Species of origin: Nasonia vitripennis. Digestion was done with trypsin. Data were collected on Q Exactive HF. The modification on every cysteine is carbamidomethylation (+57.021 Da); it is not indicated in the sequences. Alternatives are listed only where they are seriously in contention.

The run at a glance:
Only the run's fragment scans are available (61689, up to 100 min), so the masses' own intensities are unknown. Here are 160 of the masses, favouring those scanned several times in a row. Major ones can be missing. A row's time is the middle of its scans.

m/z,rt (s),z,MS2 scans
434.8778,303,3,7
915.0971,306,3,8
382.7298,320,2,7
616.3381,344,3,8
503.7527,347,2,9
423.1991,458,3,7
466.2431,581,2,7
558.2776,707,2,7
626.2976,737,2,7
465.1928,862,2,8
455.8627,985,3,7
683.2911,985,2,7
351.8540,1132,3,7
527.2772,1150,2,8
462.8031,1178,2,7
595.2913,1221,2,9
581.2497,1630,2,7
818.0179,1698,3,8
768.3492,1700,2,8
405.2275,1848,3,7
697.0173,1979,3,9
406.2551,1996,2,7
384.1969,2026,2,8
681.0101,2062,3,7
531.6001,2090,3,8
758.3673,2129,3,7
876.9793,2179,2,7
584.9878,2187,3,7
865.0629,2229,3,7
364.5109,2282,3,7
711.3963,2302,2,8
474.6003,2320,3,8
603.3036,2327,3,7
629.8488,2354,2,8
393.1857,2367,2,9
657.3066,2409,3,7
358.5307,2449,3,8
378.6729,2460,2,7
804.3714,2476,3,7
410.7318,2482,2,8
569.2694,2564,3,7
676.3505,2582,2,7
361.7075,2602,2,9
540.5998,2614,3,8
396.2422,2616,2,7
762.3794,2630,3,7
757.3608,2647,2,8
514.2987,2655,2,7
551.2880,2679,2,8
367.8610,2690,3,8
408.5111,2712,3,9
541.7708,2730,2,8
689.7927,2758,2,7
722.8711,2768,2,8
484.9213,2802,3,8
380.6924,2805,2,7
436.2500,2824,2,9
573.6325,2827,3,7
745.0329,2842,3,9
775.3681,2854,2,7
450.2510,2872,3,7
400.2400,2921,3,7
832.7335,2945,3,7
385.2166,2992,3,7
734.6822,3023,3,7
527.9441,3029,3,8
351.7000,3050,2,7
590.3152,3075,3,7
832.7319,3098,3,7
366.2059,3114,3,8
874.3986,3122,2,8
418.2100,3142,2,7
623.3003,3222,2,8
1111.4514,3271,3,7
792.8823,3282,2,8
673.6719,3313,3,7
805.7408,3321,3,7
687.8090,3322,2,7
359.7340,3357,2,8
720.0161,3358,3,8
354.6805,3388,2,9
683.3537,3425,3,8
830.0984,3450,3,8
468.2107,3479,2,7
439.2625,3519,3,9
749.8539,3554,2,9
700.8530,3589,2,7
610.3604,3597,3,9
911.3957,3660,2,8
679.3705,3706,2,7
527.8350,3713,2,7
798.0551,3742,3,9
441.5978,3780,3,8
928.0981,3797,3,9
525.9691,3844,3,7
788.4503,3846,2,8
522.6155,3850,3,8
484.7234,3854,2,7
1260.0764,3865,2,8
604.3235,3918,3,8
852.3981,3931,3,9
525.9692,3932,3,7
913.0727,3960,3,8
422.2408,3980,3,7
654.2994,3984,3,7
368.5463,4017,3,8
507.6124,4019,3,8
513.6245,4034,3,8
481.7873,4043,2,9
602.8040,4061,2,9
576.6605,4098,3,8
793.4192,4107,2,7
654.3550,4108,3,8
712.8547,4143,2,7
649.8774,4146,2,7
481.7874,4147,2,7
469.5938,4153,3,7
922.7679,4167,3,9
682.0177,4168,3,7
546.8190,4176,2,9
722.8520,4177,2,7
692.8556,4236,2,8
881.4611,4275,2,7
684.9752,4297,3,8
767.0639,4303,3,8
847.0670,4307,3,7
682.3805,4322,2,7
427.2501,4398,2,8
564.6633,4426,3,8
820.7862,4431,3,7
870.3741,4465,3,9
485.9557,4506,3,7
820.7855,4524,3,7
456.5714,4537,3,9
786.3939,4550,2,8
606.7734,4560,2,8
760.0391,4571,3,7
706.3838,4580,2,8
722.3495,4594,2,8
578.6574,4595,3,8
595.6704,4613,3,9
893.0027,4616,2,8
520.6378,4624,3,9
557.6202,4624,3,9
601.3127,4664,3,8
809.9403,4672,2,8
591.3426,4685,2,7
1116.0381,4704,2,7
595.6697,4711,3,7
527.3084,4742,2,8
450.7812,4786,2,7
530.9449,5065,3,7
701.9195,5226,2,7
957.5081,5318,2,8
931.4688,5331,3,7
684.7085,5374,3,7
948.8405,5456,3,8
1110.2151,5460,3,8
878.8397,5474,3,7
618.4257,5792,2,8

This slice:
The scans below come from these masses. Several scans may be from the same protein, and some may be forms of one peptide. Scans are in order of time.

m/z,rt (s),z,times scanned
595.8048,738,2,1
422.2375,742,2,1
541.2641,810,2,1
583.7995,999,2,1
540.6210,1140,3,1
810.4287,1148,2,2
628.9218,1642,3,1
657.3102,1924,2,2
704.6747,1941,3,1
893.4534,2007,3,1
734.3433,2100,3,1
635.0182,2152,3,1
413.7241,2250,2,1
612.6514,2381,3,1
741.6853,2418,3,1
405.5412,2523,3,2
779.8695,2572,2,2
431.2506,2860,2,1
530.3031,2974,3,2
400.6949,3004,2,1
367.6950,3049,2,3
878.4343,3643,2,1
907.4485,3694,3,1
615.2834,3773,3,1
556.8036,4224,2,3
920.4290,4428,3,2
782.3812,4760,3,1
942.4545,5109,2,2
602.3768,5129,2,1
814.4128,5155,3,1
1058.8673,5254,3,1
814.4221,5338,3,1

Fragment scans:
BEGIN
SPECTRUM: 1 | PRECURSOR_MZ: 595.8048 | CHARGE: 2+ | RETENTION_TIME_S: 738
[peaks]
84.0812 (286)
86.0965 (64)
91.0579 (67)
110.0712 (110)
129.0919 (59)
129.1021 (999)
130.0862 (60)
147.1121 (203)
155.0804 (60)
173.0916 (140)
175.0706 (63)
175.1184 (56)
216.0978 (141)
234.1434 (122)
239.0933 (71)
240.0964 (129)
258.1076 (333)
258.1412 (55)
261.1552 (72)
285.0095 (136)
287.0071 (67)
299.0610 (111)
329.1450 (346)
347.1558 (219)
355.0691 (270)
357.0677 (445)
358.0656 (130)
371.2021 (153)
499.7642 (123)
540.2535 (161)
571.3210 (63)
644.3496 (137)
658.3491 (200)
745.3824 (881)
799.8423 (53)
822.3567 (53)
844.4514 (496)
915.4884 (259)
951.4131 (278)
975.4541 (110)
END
Leading candidate: SSTAVSSSLHSK (0.99)
Interpreted peaks: 129.1021: y1-H2O+, 745.3824: y7+, 844.4514: y8+, 329.1450: b4-H2O+, 258.1076: b3-H2O+, 84.0812: K-NH3 immonium, 915.4884: y9+, 347.1558: b4+, 147.1121: y1+, 658.3491: y6+, 371.2021: y3+, 173.0916: internal-TA, 499.7642: y10-H2O++, 234.1434: y2+, 110.0712: H immonium, 86.0965: L/I immonium, 571.3210: y5+, 175.0706: b2+, 130.0862: y1-NH3+, 155.0804: internal-TA-H2O

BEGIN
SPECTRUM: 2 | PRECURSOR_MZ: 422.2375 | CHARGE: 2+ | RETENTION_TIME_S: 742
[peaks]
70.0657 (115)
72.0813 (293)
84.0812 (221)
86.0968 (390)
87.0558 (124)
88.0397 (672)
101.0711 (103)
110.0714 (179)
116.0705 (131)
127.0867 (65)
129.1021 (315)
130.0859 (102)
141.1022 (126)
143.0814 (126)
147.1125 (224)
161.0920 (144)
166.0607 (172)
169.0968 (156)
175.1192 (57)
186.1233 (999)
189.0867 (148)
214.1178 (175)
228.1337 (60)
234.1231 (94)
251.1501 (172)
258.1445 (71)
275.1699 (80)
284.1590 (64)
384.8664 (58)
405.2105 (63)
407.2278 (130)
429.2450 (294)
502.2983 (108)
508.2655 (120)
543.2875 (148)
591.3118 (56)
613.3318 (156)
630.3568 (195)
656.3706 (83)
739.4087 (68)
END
Leading candidate: NVQNLQK (0.98)
Interpreted peaks: 186.1233: a2+, 86.0968: L/I immonium, 129.1021: y1-H2O+, 72.0813: V immonium, 147.1125: y1+, 84.0812: K-NH3 immonium, 630.3568: y5+, 214.1178: b2+, 613.3318: y5-NH3+, 87.0558: a1+, 502.2983: y4+, 101.0711: Q immonium, 130.0859: y1-NH3+, 275.1699: y2+, 258.1445: y2-NH3+, 228.1337: internal-VQ

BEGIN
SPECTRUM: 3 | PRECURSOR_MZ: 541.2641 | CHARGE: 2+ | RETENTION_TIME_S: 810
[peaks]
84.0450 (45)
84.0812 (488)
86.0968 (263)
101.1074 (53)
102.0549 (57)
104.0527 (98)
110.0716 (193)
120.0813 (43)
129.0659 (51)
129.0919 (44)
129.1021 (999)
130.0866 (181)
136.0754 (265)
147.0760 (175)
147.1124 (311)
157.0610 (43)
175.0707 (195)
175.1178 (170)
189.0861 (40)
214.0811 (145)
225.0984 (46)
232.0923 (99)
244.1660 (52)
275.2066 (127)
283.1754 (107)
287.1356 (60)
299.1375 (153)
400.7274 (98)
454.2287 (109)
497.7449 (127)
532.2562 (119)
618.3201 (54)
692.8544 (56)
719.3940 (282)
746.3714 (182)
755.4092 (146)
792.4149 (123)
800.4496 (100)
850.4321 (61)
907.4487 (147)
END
Leading candidate: SSGMSEDKLK (0.98)
Interpreted peaks: 129.1021: y1-H2O+, 84.0812: K-NH3 immonium, 147.1124: y1+, 719.3940: y6+, 86.0968: L/I immonium, 175.0707: b2+, 130.0866: y1-NH3+, 147.0760: a2+, 907.4487: y8+, 214.0811: b3-H2O+, 497.7449: y9++, 532.2562: precursor-H2O++, 454.2287: y8++, 232.0923: b3+, 104.0527: M immonium, 850.4321: y7+, 102.0549: E immonium, 101.1074: K immonium, 84.0450: E-H2O immonium, 157.0610: b2-H2O+

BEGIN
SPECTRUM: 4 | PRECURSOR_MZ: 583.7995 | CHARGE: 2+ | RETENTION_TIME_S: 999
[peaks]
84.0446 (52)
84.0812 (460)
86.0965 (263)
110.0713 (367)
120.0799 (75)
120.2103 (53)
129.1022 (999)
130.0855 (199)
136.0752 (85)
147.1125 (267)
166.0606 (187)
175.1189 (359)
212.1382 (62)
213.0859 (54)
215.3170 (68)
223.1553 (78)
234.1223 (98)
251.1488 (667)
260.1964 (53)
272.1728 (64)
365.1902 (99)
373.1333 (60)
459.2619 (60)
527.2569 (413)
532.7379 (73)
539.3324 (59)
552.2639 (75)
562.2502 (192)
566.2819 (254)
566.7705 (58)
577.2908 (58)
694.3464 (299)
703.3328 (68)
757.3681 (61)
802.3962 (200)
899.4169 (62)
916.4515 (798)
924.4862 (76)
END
Leading candidate: LHNVDENVAR (0.99)
Interpreted peaks: 916.4515: y8+, 251.1488: b2+, 527.2569: y9++, 110.0713: H immonium, 175.1189: y1+, 86.0965: L/I immonium, 802.3962: y7+, 562.2502: b5-NH3+, 365.1902: b3+, 223.1553: a2+, 703.3328: y6+, 899.4169: y8-NH3+, 459.2619: y4+, 84.0446: E-H2O immonium

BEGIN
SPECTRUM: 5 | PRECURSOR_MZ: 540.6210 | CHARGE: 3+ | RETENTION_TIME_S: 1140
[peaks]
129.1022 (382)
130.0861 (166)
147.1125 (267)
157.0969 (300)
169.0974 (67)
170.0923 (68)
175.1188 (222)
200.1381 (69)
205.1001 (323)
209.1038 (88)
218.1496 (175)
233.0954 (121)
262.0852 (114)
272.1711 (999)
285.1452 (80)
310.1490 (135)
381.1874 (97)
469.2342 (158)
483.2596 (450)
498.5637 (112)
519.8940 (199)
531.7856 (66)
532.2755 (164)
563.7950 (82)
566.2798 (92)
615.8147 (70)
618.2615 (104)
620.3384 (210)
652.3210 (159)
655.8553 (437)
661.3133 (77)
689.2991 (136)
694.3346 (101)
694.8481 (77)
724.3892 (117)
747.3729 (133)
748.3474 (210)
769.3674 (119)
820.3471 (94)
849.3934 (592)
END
Leading candidate: ATHALGRPGTPDEVAK (0.90)
Interpreted peaks: 483.2596: y14+++, 655.8553: y13++, 129.1022: y1-H2O+, 147.1125: y1+, 620.3384: y12++, 218.1496: y2+, 130.0861: y1-NH3+, 652.3210: b13++, 310.1490: b3+, 724.3892: y14++, 381.1874: b4+, 563.7950: y11++, 200.1381: y2-H2O+

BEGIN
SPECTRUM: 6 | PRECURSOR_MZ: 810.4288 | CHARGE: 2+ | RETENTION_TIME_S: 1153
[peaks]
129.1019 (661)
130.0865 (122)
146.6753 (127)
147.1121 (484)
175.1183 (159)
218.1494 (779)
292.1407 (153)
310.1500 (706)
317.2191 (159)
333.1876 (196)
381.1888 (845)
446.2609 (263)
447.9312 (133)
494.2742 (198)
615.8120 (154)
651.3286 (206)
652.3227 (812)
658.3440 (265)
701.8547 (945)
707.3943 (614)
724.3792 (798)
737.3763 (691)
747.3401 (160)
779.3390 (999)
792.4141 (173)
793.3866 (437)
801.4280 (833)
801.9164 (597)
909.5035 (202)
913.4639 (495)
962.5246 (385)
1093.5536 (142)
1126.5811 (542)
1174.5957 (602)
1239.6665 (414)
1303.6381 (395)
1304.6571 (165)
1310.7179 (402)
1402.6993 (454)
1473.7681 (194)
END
The same neutral mass as scan 5, in a different charge state and at about the same time. Shared peaks include scan 5's b3+, b4+, b13++, y1+, y2+ and y14++.
Leading candidate: ATHALGRPGTPDEVAK (0.99)
Interpreted peaks: 701.8547: b14++, 381.1888: b4+, 801.4280: precursor-H2O++, 652.3227: b13++, 724.3792: y14++, 218.1494: y2+, 310.1500: b3+, 737.3763: b15++, 129.1019: y1-H2O+, 707.3943: b7+, 1174.5957: b12+, 801.9164: precursor-NH3++, 1126.5811: y11+, 913.4639: y9+, 147.1121: y1+, 1402.6993: b14+, 1239.6665: y12+, 1310.7179: y13+, 1303.6381: b13+, 962.5246: b10+, 658.3440: y6+, 446.2609: y4+, 494.2742: b5+, 1473.7681: b15+, 317.2191: y3+, 292.1407: b3-H2O+, 130.0865: y1-NH3+

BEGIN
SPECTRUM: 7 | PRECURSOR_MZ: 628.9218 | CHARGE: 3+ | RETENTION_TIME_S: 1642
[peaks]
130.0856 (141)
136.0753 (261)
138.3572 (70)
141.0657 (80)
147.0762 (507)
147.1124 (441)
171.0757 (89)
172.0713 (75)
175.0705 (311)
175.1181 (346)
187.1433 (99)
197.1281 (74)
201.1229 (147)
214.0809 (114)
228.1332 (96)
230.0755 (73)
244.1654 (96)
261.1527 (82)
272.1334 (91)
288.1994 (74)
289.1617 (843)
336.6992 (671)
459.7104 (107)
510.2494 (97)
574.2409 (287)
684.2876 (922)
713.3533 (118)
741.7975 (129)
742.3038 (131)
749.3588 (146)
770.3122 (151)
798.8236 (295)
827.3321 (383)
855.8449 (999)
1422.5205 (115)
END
Leading candidate: SSGGGGDGYNDWDRGDNR (0.99)
Interpreted peaks: 855.8449: y16++, 684.2876: y11++, 289.1617: y2+, 147.0762: a2+, 827.3321: y15++, 175.1181: y1+, 175.0705: b2+, 798.8236: y14++, 574.2409: y9++, 136.0753: Y immonium, 770.3122: y13++, 742.3038: y12++ M+1, 741.7975: y12++, 214.0809: b3-H2O+, 459.7104: y7++, 272.1334: y2-NH3+, 172.0713: internal-GGG, 230.0755: internal-ND

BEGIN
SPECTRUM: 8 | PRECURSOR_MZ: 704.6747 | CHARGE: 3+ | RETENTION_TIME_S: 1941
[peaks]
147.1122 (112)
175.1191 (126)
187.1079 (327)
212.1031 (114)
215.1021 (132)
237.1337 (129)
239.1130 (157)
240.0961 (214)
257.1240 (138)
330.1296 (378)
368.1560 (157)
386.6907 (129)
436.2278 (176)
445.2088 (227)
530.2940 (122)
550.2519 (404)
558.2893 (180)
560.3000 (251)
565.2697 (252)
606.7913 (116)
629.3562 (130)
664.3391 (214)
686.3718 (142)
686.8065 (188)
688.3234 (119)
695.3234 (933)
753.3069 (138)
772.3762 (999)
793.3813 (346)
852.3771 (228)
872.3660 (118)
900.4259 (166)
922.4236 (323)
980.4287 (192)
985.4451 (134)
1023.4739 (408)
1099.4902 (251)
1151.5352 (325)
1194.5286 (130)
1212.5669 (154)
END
Leading candidate: GYVHHYDINIQPDKCPR (0.90)
Interpreted peaks: 772.3762: y6+, 550.2519: b9++, 1099.4902: b9+, 560.3000: y4+, 900.4259: y7+, 1212.5669: b10+, 985.4451: b8+, 386.6907: y6++, 175.1191: y1+, 872.3660: b7+, 606.7913: b10++
Probable second peptide in the scan: QQQTEEVENFR (2+, m/z 704.33): 257.1240: b2+, 436.2278: y3+, 565.2697: y4+, 664.3391: y5+, 793.3813: y6+, 922.4236: y7+, 1023.4739: y8+, 1151.5352: y9+

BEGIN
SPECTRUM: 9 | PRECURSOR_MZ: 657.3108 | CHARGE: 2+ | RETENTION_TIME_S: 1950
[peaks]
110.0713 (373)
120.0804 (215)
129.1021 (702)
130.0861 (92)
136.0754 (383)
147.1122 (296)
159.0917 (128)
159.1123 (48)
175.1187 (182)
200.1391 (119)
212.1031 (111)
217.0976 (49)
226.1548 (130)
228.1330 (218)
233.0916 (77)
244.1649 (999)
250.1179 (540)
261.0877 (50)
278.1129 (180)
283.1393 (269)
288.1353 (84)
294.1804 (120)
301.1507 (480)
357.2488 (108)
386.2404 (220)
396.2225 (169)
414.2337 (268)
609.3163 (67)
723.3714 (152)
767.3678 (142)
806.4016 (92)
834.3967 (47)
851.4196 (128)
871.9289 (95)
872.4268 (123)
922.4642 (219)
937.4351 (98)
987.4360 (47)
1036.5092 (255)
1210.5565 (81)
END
Leading candidate: NYNAQNSEVFK (0.99)
Interpreted peaks: 129.1021: y1-H2O+, 250.1179: a2+, 136.0754: Y immonium, 147.1122: y1+, 1036.5092: y9+, 922.4642: y8+, 120.0804: F immonium, 278.1129: b2+, 723.3714: y6+, 851.4196: y7+, 294.1804: y2+, 130.0861: y1-NH3+, 609.3163: y5+, 261.0877: b2-NH3+, 834.3967: y7-NH3+

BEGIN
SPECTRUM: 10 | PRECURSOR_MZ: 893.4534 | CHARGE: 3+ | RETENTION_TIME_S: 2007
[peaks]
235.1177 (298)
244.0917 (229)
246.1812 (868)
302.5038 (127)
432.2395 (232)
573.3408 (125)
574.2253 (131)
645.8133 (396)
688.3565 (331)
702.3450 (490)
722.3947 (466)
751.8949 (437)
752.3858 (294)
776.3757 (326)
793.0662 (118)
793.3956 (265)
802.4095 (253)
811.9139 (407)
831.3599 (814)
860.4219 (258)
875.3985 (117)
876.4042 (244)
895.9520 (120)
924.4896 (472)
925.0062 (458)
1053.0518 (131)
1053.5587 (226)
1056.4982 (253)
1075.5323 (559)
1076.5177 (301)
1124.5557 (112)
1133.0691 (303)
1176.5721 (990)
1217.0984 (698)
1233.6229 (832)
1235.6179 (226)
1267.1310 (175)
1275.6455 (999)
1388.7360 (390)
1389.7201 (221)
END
Leading candidate: VADQCKEPKPHIVTGEITNEADVK (0.90)
Interpreted peaks: 1275.6455: y12+, 1176.5721: y11+, 246.1812: y2+, 831.3599: b7+, 1217.0984: b22++, 1075.5323: y10+, 702.3450: b12++, 924.4896: y17++, 751.8949: b13++, 811.9139: y15++, 645.8133: b11++, 1388.7360: y13+, 776.3757: y7+, 1133.0691: y20++, 235.1177: internal-PH, 793.3956: b14-H2O++, 860.4219: y23+++, 1056.4982: b9+, 802.4095: b14++, 432.2395: y4+, 244.0917: internal-DQ, 1053.5587: y19++ M+1, 574.2253: b5+, 1053.0518: y19++, 1124.5557: y20-NH3++

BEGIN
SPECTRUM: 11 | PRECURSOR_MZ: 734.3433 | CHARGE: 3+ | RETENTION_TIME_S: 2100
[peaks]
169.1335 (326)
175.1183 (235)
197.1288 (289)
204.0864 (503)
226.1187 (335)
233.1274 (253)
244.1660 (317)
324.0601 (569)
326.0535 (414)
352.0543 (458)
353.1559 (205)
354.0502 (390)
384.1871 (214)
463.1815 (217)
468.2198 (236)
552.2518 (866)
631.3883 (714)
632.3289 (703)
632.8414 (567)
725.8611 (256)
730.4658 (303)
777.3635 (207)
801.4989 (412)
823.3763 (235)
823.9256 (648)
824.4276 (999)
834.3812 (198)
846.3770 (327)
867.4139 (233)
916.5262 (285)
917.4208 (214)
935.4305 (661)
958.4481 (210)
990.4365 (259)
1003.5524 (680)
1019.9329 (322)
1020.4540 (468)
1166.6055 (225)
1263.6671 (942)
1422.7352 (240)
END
Leading candidate: no reliable match

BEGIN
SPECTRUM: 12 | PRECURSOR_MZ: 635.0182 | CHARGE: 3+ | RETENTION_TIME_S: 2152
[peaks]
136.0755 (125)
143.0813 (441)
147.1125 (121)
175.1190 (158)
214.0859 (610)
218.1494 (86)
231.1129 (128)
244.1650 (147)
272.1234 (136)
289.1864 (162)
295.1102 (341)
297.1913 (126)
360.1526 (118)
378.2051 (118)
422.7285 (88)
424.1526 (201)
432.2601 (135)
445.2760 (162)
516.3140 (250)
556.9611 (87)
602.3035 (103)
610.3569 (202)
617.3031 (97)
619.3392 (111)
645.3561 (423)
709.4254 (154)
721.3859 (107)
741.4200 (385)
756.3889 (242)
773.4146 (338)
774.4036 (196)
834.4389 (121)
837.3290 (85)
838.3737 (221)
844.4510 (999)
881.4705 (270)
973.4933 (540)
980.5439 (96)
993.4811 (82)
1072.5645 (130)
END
Leading candidate: unassigned

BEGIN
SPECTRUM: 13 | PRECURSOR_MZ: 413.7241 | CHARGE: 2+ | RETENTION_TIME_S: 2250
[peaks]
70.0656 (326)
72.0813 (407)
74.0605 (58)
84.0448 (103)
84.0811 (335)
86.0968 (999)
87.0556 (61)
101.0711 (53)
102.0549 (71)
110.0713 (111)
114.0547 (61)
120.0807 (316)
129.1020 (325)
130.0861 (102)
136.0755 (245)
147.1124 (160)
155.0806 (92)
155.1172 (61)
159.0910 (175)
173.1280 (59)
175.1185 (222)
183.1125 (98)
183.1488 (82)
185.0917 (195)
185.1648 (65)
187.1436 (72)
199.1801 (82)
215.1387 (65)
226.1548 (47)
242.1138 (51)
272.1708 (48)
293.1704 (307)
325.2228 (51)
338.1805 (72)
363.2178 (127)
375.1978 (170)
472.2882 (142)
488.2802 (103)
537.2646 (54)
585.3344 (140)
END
Leading candidate: [Acetyl]-AAGPIAER (0.99)
Interpreted peaks: 86.0968: L/I immonium, 70.0656: P immonium, 293.1704: y5++, 175.1185: y1+, 185.0917: b2+, 375.1978: y3+, 585.3344: y5+, 84.0448: E-H2O immonium, 488.2802: y4+, 155.0806: internal-GP, 102.0549: E immonium, 114.0547: b1+, 242.1138: b3+

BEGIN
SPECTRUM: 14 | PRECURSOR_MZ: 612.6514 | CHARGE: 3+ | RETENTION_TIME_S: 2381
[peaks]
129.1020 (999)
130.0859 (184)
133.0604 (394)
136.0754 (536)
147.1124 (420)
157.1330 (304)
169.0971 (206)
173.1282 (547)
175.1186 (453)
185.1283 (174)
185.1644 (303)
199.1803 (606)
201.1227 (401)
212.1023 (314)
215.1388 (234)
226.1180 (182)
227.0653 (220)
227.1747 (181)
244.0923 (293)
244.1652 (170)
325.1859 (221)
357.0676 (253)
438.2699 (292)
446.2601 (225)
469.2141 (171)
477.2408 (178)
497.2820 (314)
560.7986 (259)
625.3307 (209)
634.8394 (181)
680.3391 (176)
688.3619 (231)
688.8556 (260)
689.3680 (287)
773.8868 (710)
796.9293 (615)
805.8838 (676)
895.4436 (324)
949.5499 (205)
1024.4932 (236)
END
Leading candidate: DQPNLMTSPVKQPPQR (0.90)
Interpreted peaks: 796.9293: y14++, 175.1186: y1+, 497.2820: y4+, 244.0923: b2+, 560.7986: y10-NH3++, 325.1859: internal-PNL, 227.0653: b2-NH3+, 625.3307: y5+, 949.5499: y8+, 634.8394: y11++

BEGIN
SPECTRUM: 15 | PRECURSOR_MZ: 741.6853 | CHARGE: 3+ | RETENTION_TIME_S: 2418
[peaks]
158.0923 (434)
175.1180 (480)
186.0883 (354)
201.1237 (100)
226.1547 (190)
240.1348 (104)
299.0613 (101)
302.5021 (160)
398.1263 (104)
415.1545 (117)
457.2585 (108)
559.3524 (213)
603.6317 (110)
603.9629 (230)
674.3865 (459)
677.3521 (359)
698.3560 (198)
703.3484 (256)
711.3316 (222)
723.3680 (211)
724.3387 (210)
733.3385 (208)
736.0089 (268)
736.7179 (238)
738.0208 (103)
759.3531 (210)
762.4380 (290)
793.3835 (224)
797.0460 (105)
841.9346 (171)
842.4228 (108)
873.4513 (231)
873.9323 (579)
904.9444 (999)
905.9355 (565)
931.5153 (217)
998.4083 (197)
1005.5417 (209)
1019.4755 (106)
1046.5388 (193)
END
Leading candidate: NANDPKECTFDEKDVTALR (0.90)
Interpreted peaks: 904.9444: y15++, 175.1180: y1+, 158.0923: a2+, 186.0883: b2+, 736.0089: precursor-NH3+++, 931.5153: y8+, 559.3524: y5+, 1046.5388: y9+, 226.1547: internal-PK, 415.1545: b4+, 457.2585: y8-H2O++, 1019.4755: y17++, 398.1263: b4-NH3+, 201.1237: internal-VT

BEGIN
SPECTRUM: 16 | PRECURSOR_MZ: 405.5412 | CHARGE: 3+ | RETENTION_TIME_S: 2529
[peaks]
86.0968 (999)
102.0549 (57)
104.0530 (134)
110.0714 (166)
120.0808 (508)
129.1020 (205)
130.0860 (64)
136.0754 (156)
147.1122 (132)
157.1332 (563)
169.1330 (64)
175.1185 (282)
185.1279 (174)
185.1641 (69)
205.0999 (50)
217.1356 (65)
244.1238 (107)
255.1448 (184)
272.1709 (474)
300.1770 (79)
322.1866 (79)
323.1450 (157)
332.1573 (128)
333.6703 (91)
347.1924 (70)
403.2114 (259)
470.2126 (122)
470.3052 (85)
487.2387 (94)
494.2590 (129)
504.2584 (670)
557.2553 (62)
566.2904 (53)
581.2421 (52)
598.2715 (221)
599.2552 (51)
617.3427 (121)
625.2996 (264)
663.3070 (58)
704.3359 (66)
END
Leading candidate: ANHFQITMPR (0.99)
Interpreted peaks: 86.0968: L/I immonium, 504.2584: y4+, 120.0808: F immonium, 272.1709: y2+, 175.1185: y1+, 403.2114: y3+, 598.2715: b5+, 255.1448: y2-NH3+, 110.0714: H immonium, 323.1450: b3+, 104.0530: M immonium, 470.2126: b4+, 617.3427: y5+, 581.2421: b5-NH3+

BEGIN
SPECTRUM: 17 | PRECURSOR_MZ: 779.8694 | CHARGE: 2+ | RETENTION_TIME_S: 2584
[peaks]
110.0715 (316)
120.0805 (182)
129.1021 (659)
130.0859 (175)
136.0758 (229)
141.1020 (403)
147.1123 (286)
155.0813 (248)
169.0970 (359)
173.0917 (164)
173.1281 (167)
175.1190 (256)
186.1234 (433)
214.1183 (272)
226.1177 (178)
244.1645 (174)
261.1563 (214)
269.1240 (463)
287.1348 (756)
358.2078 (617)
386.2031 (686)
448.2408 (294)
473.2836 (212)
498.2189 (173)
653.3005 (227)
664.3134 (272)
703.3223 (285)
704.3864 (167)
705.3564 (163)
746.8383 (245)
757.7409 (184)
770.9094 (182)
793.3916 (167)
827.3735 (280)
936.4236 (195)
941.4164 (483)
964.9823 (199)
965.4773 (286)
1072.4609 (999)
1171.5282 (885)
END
Leading candidate: ATNVVMNYTDTEAK via the M+2 peak (0.99)
Interpreted peaks: 1072.4609: y9+, 1171.5282: y10+, 287.1348: b3+, 386.2031: b4+, 129.1021: y1-H2O+, 358.2078: a4+, 941.4164: y8+, 269.1240: b3-H2O+, 186.1234: internal-NV-CO, 448.2408: y4+, 147.1123: y1+, 827.3735: y7+, 214.1183: internal-NV, 664.3134: y6+, 155.0813: b2-H2O+, 136.0758: Y immonium, 130.0859: y1-NH3+, 173.0917: b2+

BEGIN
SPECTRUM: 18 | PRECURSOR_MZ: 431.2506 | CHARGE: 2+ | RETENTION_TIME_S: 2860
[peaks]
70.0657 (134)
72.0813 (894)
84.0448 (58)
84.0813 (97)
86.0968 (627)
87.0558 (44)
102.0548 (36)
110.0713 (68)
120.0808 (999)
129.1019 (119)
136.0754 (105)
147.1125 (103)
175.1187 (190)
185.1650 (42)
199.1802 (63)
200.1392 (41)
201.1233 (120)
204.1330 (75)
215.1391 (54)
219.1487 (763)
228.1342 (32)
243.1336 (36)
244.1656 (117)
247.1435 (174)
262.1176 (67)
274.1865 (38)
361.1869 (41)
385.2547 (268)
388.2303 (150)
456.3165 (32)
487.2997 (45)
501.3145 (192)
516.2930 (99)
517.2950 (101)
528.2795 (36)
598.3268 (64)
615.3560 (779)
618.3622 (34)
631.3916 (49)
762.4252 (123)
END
Leading candidate: VFNINVR (0.99)
Interpreted peaks: 120.0808: F immonium, 72.0813: V immonium, 615.3560: y5+, 219.1487: a2+, 86.0968: L/I immonium, 501.3145: y4+, 175.1187: y1+, 247.1435: b2+, 388.2303: y3+, 762.4252: y6+, 262.1176: internal-FN, 598.3268: y5-NH3+, 87.0558: N immonium, 200.1392: internal-NI-CO, 361.1869: b3+, 274.1865: y2+, 228.1342: internal-NI

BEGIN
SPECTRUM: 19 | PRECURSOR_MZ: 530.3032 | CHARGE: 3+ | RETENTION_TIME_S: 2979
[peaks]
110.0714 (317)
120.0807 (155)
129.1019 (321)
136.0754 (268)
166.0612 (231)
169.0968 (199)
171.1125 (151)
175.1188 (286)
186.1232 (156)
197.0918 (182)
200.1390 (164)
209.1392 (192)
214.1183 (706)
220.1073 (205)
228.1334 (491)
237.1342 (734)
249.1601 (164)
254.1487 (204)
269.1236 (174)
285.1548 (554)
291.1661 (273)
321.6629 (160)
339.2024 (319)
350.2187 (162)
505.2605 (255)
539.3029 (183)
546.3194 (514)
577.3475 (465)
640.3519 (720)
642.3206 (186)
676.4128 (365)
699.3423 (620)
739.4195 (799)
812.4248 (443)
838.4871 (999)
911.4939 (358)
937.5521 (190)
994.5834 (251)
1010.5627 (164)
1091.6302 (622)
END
Leading candidate: VNAVNPGVVVTNLHR (0.99)
Interpreted peaks: 838.4871: y7+, 739.4195: y6+, 640.3519: y5+, 214.1183: b2+, 1091.6302: y10+, 285.1548: b3+, 546.3194: y10++, 228.1334: internal-NL, 110.0714: H immonium, 175.1188: y1+, 994.5834: y9+, 254.1487: internal-PGV, 937.5521: y8+, 539.3029: y4+, 197.0918: b2-NH3+, 269.1236: internal-NPG, 200.1390: internal-NL-CO, 186.1232: a2+, 171.1125: internal-AV

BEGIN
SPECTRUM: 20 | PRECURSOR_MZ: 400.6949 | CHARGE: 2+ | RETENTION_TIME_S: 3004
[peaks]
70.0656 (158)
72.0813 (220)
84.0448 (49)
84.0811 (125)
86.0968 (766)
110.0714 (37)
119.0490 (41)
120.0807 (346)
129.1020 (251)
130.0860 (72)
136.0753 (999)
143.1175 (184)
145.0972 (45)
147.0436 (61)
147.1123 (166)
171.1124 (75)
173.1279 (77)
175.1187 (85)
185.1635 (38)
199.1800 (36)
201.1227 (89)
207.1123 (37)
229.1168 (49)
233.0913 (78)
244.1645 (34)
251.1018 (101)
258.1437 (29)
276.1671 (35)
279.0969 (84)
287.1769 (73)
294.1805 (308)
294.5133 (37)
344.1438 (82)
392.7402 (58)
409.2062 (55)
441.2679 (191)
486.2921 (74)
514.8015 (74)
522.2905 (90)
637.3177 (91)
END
Leading candidate: not identified

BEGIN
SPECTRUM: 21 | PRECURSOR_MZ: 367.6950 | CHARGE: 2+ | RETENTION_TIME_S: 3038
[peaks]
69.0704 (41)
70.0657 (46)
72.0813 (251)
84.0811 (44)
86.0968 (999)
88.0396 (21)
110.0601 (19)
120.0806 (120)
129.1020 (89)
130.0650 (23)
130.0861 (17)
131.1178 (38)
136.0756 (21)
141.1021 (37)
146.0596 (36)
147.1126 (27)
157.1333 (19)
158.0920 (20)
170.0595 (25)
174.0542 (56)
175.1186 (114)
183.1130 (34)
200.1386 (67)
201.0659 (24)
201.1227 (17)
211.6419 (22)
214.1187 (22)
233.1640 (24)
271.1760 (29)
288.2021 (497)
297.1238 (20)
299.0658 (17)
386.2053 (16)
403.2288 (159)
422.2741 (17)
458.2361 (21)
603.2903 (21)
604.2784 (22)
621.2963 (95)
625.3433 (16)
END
Leading candidate: no reliable match

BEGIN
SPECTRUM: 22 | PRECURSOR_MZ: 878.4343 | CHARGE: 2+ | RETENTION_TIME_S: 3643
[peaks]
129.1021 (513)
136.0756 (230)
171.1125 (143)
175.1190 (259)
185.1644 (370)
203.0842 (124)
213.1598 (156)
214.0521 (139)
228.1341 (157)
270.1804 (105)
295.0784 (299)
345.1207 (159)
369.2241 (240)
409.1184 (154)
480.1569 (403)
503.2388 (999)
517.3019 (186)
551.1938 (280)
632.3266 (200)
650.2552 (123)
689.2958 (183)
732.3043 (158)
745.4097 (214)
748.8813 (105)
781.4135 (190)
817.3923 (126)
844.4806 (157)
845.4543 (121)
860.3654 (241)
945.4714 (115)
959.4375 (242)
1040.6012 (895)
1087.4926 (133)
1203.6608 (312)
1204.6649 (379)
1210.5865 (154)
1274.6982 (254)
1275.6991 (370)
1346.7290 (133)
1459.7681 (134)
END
Leading candidate: none found

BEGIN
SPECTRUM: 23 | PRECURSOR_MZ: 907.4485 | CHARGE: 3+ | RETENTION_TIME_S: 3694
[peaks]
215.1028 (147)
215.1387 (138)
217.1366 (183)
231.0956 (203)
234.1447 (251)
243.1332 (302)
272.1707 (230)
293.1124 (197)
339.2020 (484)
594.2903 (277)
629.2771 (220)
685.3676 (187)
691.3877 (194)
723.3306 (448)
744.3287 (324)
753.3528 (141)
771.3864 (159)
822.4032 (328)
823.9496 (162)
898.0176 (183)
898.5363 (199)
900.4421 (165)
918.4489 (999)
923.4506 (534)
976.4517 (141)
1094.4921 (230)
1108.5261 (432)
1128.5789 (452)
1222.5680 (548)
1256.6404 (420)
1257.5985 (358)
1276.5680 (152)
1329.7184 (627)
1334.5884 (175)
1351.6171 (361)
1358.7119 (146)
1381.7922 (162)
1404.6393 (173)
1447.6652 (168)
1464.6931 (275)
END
Leading candidate: KPAQMQSFPLQLENGQTVECTVSK (0.99)
Interpreted peaks: 918.4489: b8+, 1222.5680: y11+, 923.4506: y8+, 339.2020: internal-PLQ, 1128.5789: b10+, 723.3306: y6+, 1108.5261: y10+, 1256.6404: b11+, 1351.6171: y12+, 822.4032: y7+, 243.1332: internal-LE, 594.2903: y5+, 1464.6931: y13+, 234.1447: y2+, 685.3676: b12++, 1334.5884: y12-NH3+, 1447.6652: y13-NH3+, 900.4421: b8-H2O+, 771.3864: b7+, 215.1387: internal-LE-CO

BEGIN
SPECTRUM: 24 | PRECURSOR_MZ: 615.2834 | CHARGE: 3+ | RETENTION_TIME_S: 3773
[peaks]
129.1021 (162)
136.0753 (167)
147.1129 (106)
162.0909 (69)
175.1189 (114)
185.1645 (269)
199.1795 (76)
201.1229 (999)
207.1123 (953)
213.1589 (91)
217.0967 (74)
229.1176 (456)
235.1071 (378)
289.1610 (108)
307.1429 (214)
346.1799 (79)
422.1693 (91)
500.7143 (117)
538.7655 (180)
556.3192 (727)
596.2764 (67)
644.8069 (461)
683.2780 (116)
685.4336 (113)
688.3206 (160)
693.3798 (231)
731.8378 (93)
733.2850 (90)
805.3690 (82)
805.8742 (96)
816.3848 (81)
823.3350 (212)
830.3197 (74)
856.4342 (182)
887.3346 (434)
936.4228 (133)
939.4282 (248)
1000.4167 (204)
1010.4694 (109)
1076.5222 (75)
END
Leading candidate: SFFSSPDGYYHPLGGGR (0.99)
Interpreted peaks: 207.1123: a2+, 556.3192: y6+, 644.8069: y12++, 235.1071: b2+, 693.3798: y7+, 856.4342: y8+, 538.7655: y10++, 136.0753: Y immonium, 688.3206: y13++, 175.1189: y1+, 289.1610: y3+, 805.8742: y15++ M+1, 731.8378: y14++, 805.3690: y15++, 346.1799: y4+, 1076.5222: y10+, 217.0967: b2-H2O+, 596.2764: y11++
Probable second peptide in the scan: DILGM[Oxidation]NFDCK (2+, m/z 614.77): 147.1129: y1+, 229.1176: b2+, 307.1429: y2+, 422.1693: y3+, 683.2780: y5+, 830.3197: y6+, 887.3346: y7+, 1000.4167: y8+

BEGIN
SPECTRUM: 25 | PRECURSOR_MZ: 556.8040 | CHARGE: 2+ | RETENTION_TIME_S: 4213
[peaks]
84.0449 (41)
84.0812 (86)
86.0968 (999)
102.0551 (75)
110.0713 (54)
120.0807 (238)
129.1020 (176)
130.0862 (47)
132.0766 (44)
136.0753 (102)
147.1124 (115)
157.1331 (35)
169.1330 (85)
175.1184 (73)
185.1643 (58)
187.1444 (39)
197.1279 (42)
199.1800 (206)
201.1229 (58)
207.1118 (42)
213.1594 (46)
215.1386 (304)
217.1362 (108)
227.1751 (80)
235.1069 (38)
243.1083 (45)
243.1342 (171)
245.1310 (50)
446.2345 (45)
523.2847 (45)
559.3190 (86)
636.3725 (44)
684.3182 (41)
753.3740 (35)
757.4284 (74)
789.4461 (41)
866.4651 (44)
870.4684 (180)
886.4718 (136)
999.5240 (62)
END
Leading candidate: LESFLNYVK (0.99)
Interpreted peaks: 86.0968: L/I immonium, 215.1386: a2+, 120.0807: F immonium, 870.4684: y7+, 129.1020: y1-H2O+, 243.1342: b2+, 147.1124: y1+, 136.0753: Y immonium, 84.0812: K-NH3 immonium, 102.0551: E immonium, 999.5240: y8+, 130.0862: y1-NH3+, 523.2847: y4+, 636.3725: y5+, 207.1118: internal-SF-CO, 84.0449: E-H2O immonium, 235.1069: internal-SF

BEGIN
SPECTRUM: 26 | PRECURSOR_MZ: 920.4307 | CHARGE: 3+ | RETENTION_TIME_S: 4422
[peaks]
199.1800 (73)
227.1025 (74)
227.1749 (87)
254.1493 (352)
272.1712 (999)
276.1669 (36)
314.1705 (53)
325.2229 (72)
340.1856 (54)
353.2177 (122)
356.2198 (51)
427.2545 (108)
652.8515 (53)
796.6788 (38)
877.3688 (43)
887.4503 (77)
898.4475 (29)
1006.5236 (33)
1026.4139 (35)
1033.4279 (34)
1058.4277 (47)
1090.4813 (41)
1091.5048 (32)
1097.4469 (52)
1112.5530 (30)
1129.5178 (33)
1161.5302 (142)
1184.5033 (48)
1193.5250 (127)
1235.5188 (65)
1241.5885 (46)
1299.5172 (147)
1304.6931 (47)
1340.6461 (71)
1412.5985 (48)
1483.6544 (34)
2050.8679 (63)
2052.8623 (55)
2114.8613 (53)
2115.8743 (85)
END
Leading candidate: unassigned

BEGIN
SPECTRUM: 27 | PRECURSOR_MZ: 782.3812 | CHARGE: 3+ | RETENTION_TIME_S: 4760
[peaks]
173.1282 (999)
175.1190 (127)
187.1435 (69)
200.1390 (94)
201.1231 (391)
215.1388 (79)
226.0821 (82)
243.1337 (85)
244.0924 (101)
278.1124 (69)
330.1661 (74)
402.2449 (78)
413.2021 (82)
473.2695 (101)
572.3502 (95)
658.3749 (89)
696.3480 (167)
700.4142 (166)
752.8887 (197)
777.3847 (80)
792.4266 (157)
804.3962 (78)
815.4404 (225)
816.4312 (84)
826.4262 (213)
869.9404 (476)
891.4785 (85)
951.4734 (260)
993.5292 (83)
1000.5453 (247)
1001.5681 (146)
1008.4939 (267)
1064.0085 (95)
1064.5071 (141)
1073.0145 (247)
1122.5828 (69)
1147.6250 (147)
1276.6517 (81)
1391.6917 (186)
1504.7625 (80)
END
Leading candidate: SLENYSFIDEFGKDQGINIR (0.90)
Interpreted peaks: 173.1282: a2+, 869.9404: y15++, 201.1231: b2+, 1008.4939: y17++, 951.4734: y16++, 1000.5453: y9+, 1073.0145: y18++, 815.4404: y7+, 826.4262: y14++, 752.8887: y13++, 1391.6917: y12+, 696.3480: y12++, 700.4142: y6+, 1147.6250: y10+, 1064.5071: y18-NH3++, 175.1190: y1+, 244.0924: internal-EN, 1064.0085: y18-H2O++, 572.3502: y5+, 243.1337: internal-LE, 226.0821: internal-EN-H2O, 1276.6517: y11+, 1504.7625: y13+, 215.1388: internal-LE-CO, 402.2449: y3+, 330.1661: b3+, 278.1124: internal-NY

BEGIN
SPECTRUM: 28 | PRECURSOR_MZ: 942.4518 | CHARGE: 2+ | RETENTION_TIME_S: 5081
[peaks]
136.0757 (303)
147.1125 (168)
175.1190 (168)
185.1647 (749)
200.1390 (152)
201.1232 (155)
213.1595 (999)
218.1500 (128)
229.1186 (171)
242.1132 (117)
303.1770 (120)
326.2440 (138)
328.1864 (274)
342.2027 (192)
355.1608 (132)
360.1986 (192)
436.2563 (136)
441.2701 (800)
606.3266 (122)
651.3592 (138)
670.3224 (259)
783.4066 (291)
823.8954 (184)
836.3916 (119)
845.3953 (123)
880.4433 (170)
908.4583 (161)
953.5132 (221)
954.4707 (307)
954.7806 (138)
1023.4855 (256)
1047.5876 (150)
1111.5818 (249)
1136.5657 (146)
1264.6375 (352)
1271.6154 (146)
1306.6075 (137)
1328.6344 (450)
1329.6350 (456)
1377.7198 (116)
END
Leading candidate: no peptide assigned

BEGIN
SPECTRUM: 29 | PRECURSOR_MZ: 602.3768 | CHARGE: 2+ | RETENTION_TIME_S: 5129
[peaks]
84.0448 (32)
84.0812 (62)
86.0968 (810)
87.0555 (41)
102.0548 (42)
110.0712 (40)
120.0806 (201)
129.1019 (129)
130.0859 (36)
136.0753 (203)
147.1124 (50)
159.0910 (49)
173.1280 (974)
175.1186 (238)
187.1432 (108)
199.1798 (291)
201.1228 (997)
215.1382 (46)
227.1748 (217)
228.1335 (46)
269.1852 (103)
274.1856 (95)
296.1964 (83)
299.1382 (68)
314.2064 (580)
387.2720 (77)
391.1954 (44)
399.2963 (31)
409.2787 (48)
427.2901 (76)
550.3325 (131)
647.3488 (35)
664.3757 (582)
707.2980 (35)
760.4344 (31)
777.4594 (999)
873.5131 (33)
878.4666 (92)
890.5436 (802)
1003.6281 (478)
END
Leading candidate: SLLLLNYLVR (0.99)
Interpreted peaks: 777.4594: y6+, 201.1228: b2+, 173.1280: a2+, 86.0968: L/I immonium, 890.5436: y7+, 664.3757: y5+, 314.2064: b3+, 1003.6281: y8+, 199.1798: internal-LL-CO, 175.1186: y1+, 227.1748: internal-LL, 136.0753: Y immonium, 550.3325: y4+, 274.1856: y2+, 296.1964: b3-H2O+, 387.2720: y3+, 427.2901: b4+, 409.2787: b4-H2O+, 228.1335: internal-LN, 391.1954: internal-LNY, 87.0555: N immonium, 647.3488: y5-NH3+, 873.5131: y7-NH3+, 760.4344: y6-NH3+, 399.2963: a4+

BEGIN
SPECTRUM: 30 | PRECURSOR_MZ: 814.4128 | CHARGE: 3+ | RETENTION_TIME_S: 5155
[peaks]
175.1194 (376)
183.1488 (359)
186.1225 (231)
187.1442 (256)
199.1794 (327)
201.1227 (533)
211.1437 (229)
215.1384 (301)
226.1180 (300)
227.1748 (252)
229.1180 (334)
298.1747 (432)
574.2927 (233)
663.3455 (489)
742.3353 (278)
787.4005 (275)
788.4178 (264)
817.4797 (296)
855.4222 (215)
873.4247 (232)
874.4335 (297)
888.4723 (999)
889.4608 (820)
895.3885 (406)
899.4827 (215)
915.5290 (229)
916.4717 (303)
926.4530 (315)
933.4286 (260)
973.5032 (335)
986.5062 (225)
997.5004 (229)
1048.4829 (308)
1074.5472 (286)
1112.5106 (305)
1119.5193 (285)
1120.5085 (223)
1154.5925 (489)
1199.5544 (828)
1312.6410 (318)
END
Leading candidate: no confident match

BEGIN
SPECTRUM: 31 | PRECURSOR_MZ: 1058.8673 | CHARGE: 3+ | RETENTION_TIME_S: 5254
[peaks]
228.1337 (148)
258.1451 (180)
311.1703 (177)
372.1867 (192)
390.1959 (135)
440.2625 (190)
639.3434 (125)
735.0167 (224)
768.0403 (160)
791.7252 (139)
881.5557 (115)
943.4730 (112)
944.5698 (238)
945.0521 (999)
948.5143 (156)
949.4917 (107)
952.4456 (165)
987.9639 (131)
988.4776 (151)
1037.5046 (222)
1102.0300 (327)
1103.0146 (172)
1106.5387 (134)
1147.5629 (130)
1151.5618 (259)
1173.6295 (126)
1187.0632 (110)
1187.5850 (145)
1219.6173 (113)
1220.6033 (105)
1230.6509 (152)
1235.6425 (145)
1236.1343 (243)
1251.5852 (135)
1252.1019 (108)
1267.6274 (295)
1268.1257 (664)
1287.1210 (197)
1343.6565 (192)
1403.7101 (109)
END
Leading candidate: AQQQSSSASSDKDKAEAAIAVEVAEALVQATA (0.90)
Interpreted peaks: 1102.0300: b22++, 1151.5618: b23++, 1037.5046: b21++, 1287.1210: b26++, 372.1867: y4-H2O+, 1343.6565: b27++, 952.4456: b19++, 390.1959: y4+, 1251.5852: b25++, 987.9639: b20++, 1187.0632: b24++, 1220.6033: y25-H2O++

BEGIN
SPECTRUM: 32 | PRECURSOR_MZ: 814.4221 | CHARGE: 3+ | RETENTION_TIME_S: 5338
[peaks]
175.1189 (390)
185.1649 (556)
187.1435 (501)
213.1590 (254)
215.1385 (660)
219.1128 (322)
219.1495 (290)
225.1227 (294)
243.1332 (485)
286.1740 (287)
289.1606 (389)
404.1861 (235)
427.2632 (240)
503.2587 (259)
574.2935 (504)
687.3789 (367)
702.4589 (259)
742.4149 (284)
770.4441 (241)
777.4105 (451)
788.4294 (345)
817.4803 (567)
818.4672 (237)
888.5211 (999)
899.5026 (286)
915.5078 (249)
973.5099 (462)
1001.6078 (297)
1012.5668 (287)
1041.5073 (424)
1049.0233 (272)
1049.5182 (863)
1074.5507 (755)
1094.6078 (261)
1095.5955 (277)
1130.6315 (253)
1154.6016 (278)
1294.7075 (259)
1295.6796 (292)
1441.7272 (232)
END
Leading candidate: TIAFLASEDASFITGQTLAVDGGR via the M+1 peak (0.90)
Interpreted peaks: 1074.5507: y11+, 215.1385: b2+, 574.2935: y6+, 187.1435: a2+, 973.5099: y10+, 175.1189: y1+, 289.1606: y3+, 687.3789: y7+, 788.4294: y8+, 286.1740: b3+, 503.2587: y5+, 404.1861: y4+

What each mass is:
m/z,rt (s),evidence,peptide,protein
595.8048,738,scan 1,SSTAVSSSLHSK,Nuclear pore complex protein Nup153 (A0A7M7IQX5)
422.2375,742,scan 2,NVQNLQK,Ketoreductase domain-containing protein (A0A7M7LJY3)
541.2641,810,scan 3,SSGMSEDKLK,Ketoreductase domain-containing protein (A0A7M7LJY3)
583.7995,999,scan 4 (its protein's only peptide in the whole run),LHNVDENVAR,Rho guanine nucleotide exchange factor 12 (A0A7M7QIV5) (rests on one peptide)
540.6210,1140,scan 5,ATHALGRPGTPDEVAK,Ketoreductase domain-containing protein (A0A7M7LJY3)
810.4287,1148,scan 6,ATHALGRPGTPDEVAK,Ketoreductase domain-containing protein (A0A7M7LJY3)
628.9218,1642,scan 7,SSGGGGDGYNDWDRGDNR,ENTH domain-containing protein (A0A7M7QDG5)
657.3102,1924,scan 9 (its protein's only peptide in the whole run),NYNAQNSEVFK,PDZ and LIM domain protein Zasp (A0A7M7Q3I9) (rests on one peptide)
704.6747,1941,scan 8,GYVHHYDINIQPDKCPR,Protein argonaute-1 (A0A7M7Q9H8)
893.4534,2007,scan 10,VADQCKEPKPHIVTGEITNEADVK,Ketoreductase domain-containing protein (A0A7M7LJY3)
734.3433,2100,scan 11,not assigned,-
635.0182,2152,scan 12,not assigned,-
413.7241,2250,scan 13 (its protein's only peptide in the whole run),[Acetyl]-AAGPIAER,Splicing factor 3B subunit 4 (A0A7M7H394) (rests on one peptide)
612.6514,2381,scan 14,DQPNLMTSPVKQPPQR,ENTH domain-containing protein (A0A7M7QDG5)
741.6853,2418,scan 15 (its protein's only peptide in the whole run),NANDPKECTFDEKDVTALR,CWF19-like protein 1 (A0A7M6UL36) (rests on one peptide)
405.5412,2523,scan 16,ANHFQITMPR,Protein argonaute-1 (A0A7M7Q9H8)
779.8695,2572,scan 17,ATNVVMNYTDTEAK via the M+2 peak,ENTH domain-containing protein (A0A7M7QDG5)
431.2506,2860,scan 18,VFNINVR,Ketoreductase domain-containing protein (A0A7M7LJY3)
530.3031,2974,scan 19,VNAVNPGVVVTNLHR,Ketoreductase domain-containing protein (A0A7M7LJY3)
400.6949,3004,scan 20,not assigned,-
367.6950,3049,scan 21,not assigned,-
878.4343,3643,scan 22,not assigned,-
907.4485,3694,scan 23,KPAQMQSFPLQLENGQTVECTVSK,Protein argonaute-1 (A0A7M7Q9H8)
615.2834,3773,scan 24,SFFSSPDGYYHPLGGGR,Protein argonaute-1 (A0A7M7Q9H8)
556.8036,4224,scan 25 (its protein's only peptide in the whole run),LESFLNYVK,Alpha-mannosidase (A0A7M7GDS8) (rests on one peptide)
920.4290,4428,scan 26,not assigned,-
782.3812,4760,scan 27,SLENYSFIDEFGKDQGINIR,ENTH domain-containing protein (A0A7M7QDG5)
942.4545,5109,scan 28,not assigned,-
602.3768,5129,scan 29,SLLLLNYLVR,ENTH domain-containing protein (A0A7M7QDG5)
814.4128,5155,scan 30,not assigned,-
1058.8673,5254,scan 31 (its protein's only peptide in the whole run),AQQQSSSASSDKDKAEAAIAVEVAEALVQATA,"ATP synthase F(1) complex subunit delta, mitochondrial (A0A7M6UVF9) (rests on one peptide)"
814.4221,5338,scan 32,TIAFLASEDASFITGQTLAVDGGR via the M+1 peak,Ketoreductase domain-containing protein (A0A7M7LJY3)

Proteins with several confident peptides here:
- Scans 2, 3, 5, 6, 10, 18, 19 and 32: 7 peptides of Ketoreductase domain-containing protein (A0A7M7LJY3). These scans cover residues 38-68, 107-113, 176-200 and 208-247 of its 253 residues.
- Scans 7, 14, 17, 27 and 29: 5 peptides of ENTH domain-containing protein (A0A7M7QDG5). These scans cover residues 14-27, 82-91, 110-129, 192-209 and 292-307 of its 1440 residues.
- Scans 8, 16, 23 and 24: 4 peptides of Protein argonaute-1 (A0A7M7Q9H8). These scans cover residues 73-99, 210-226 and 317-340 of its 897 residues.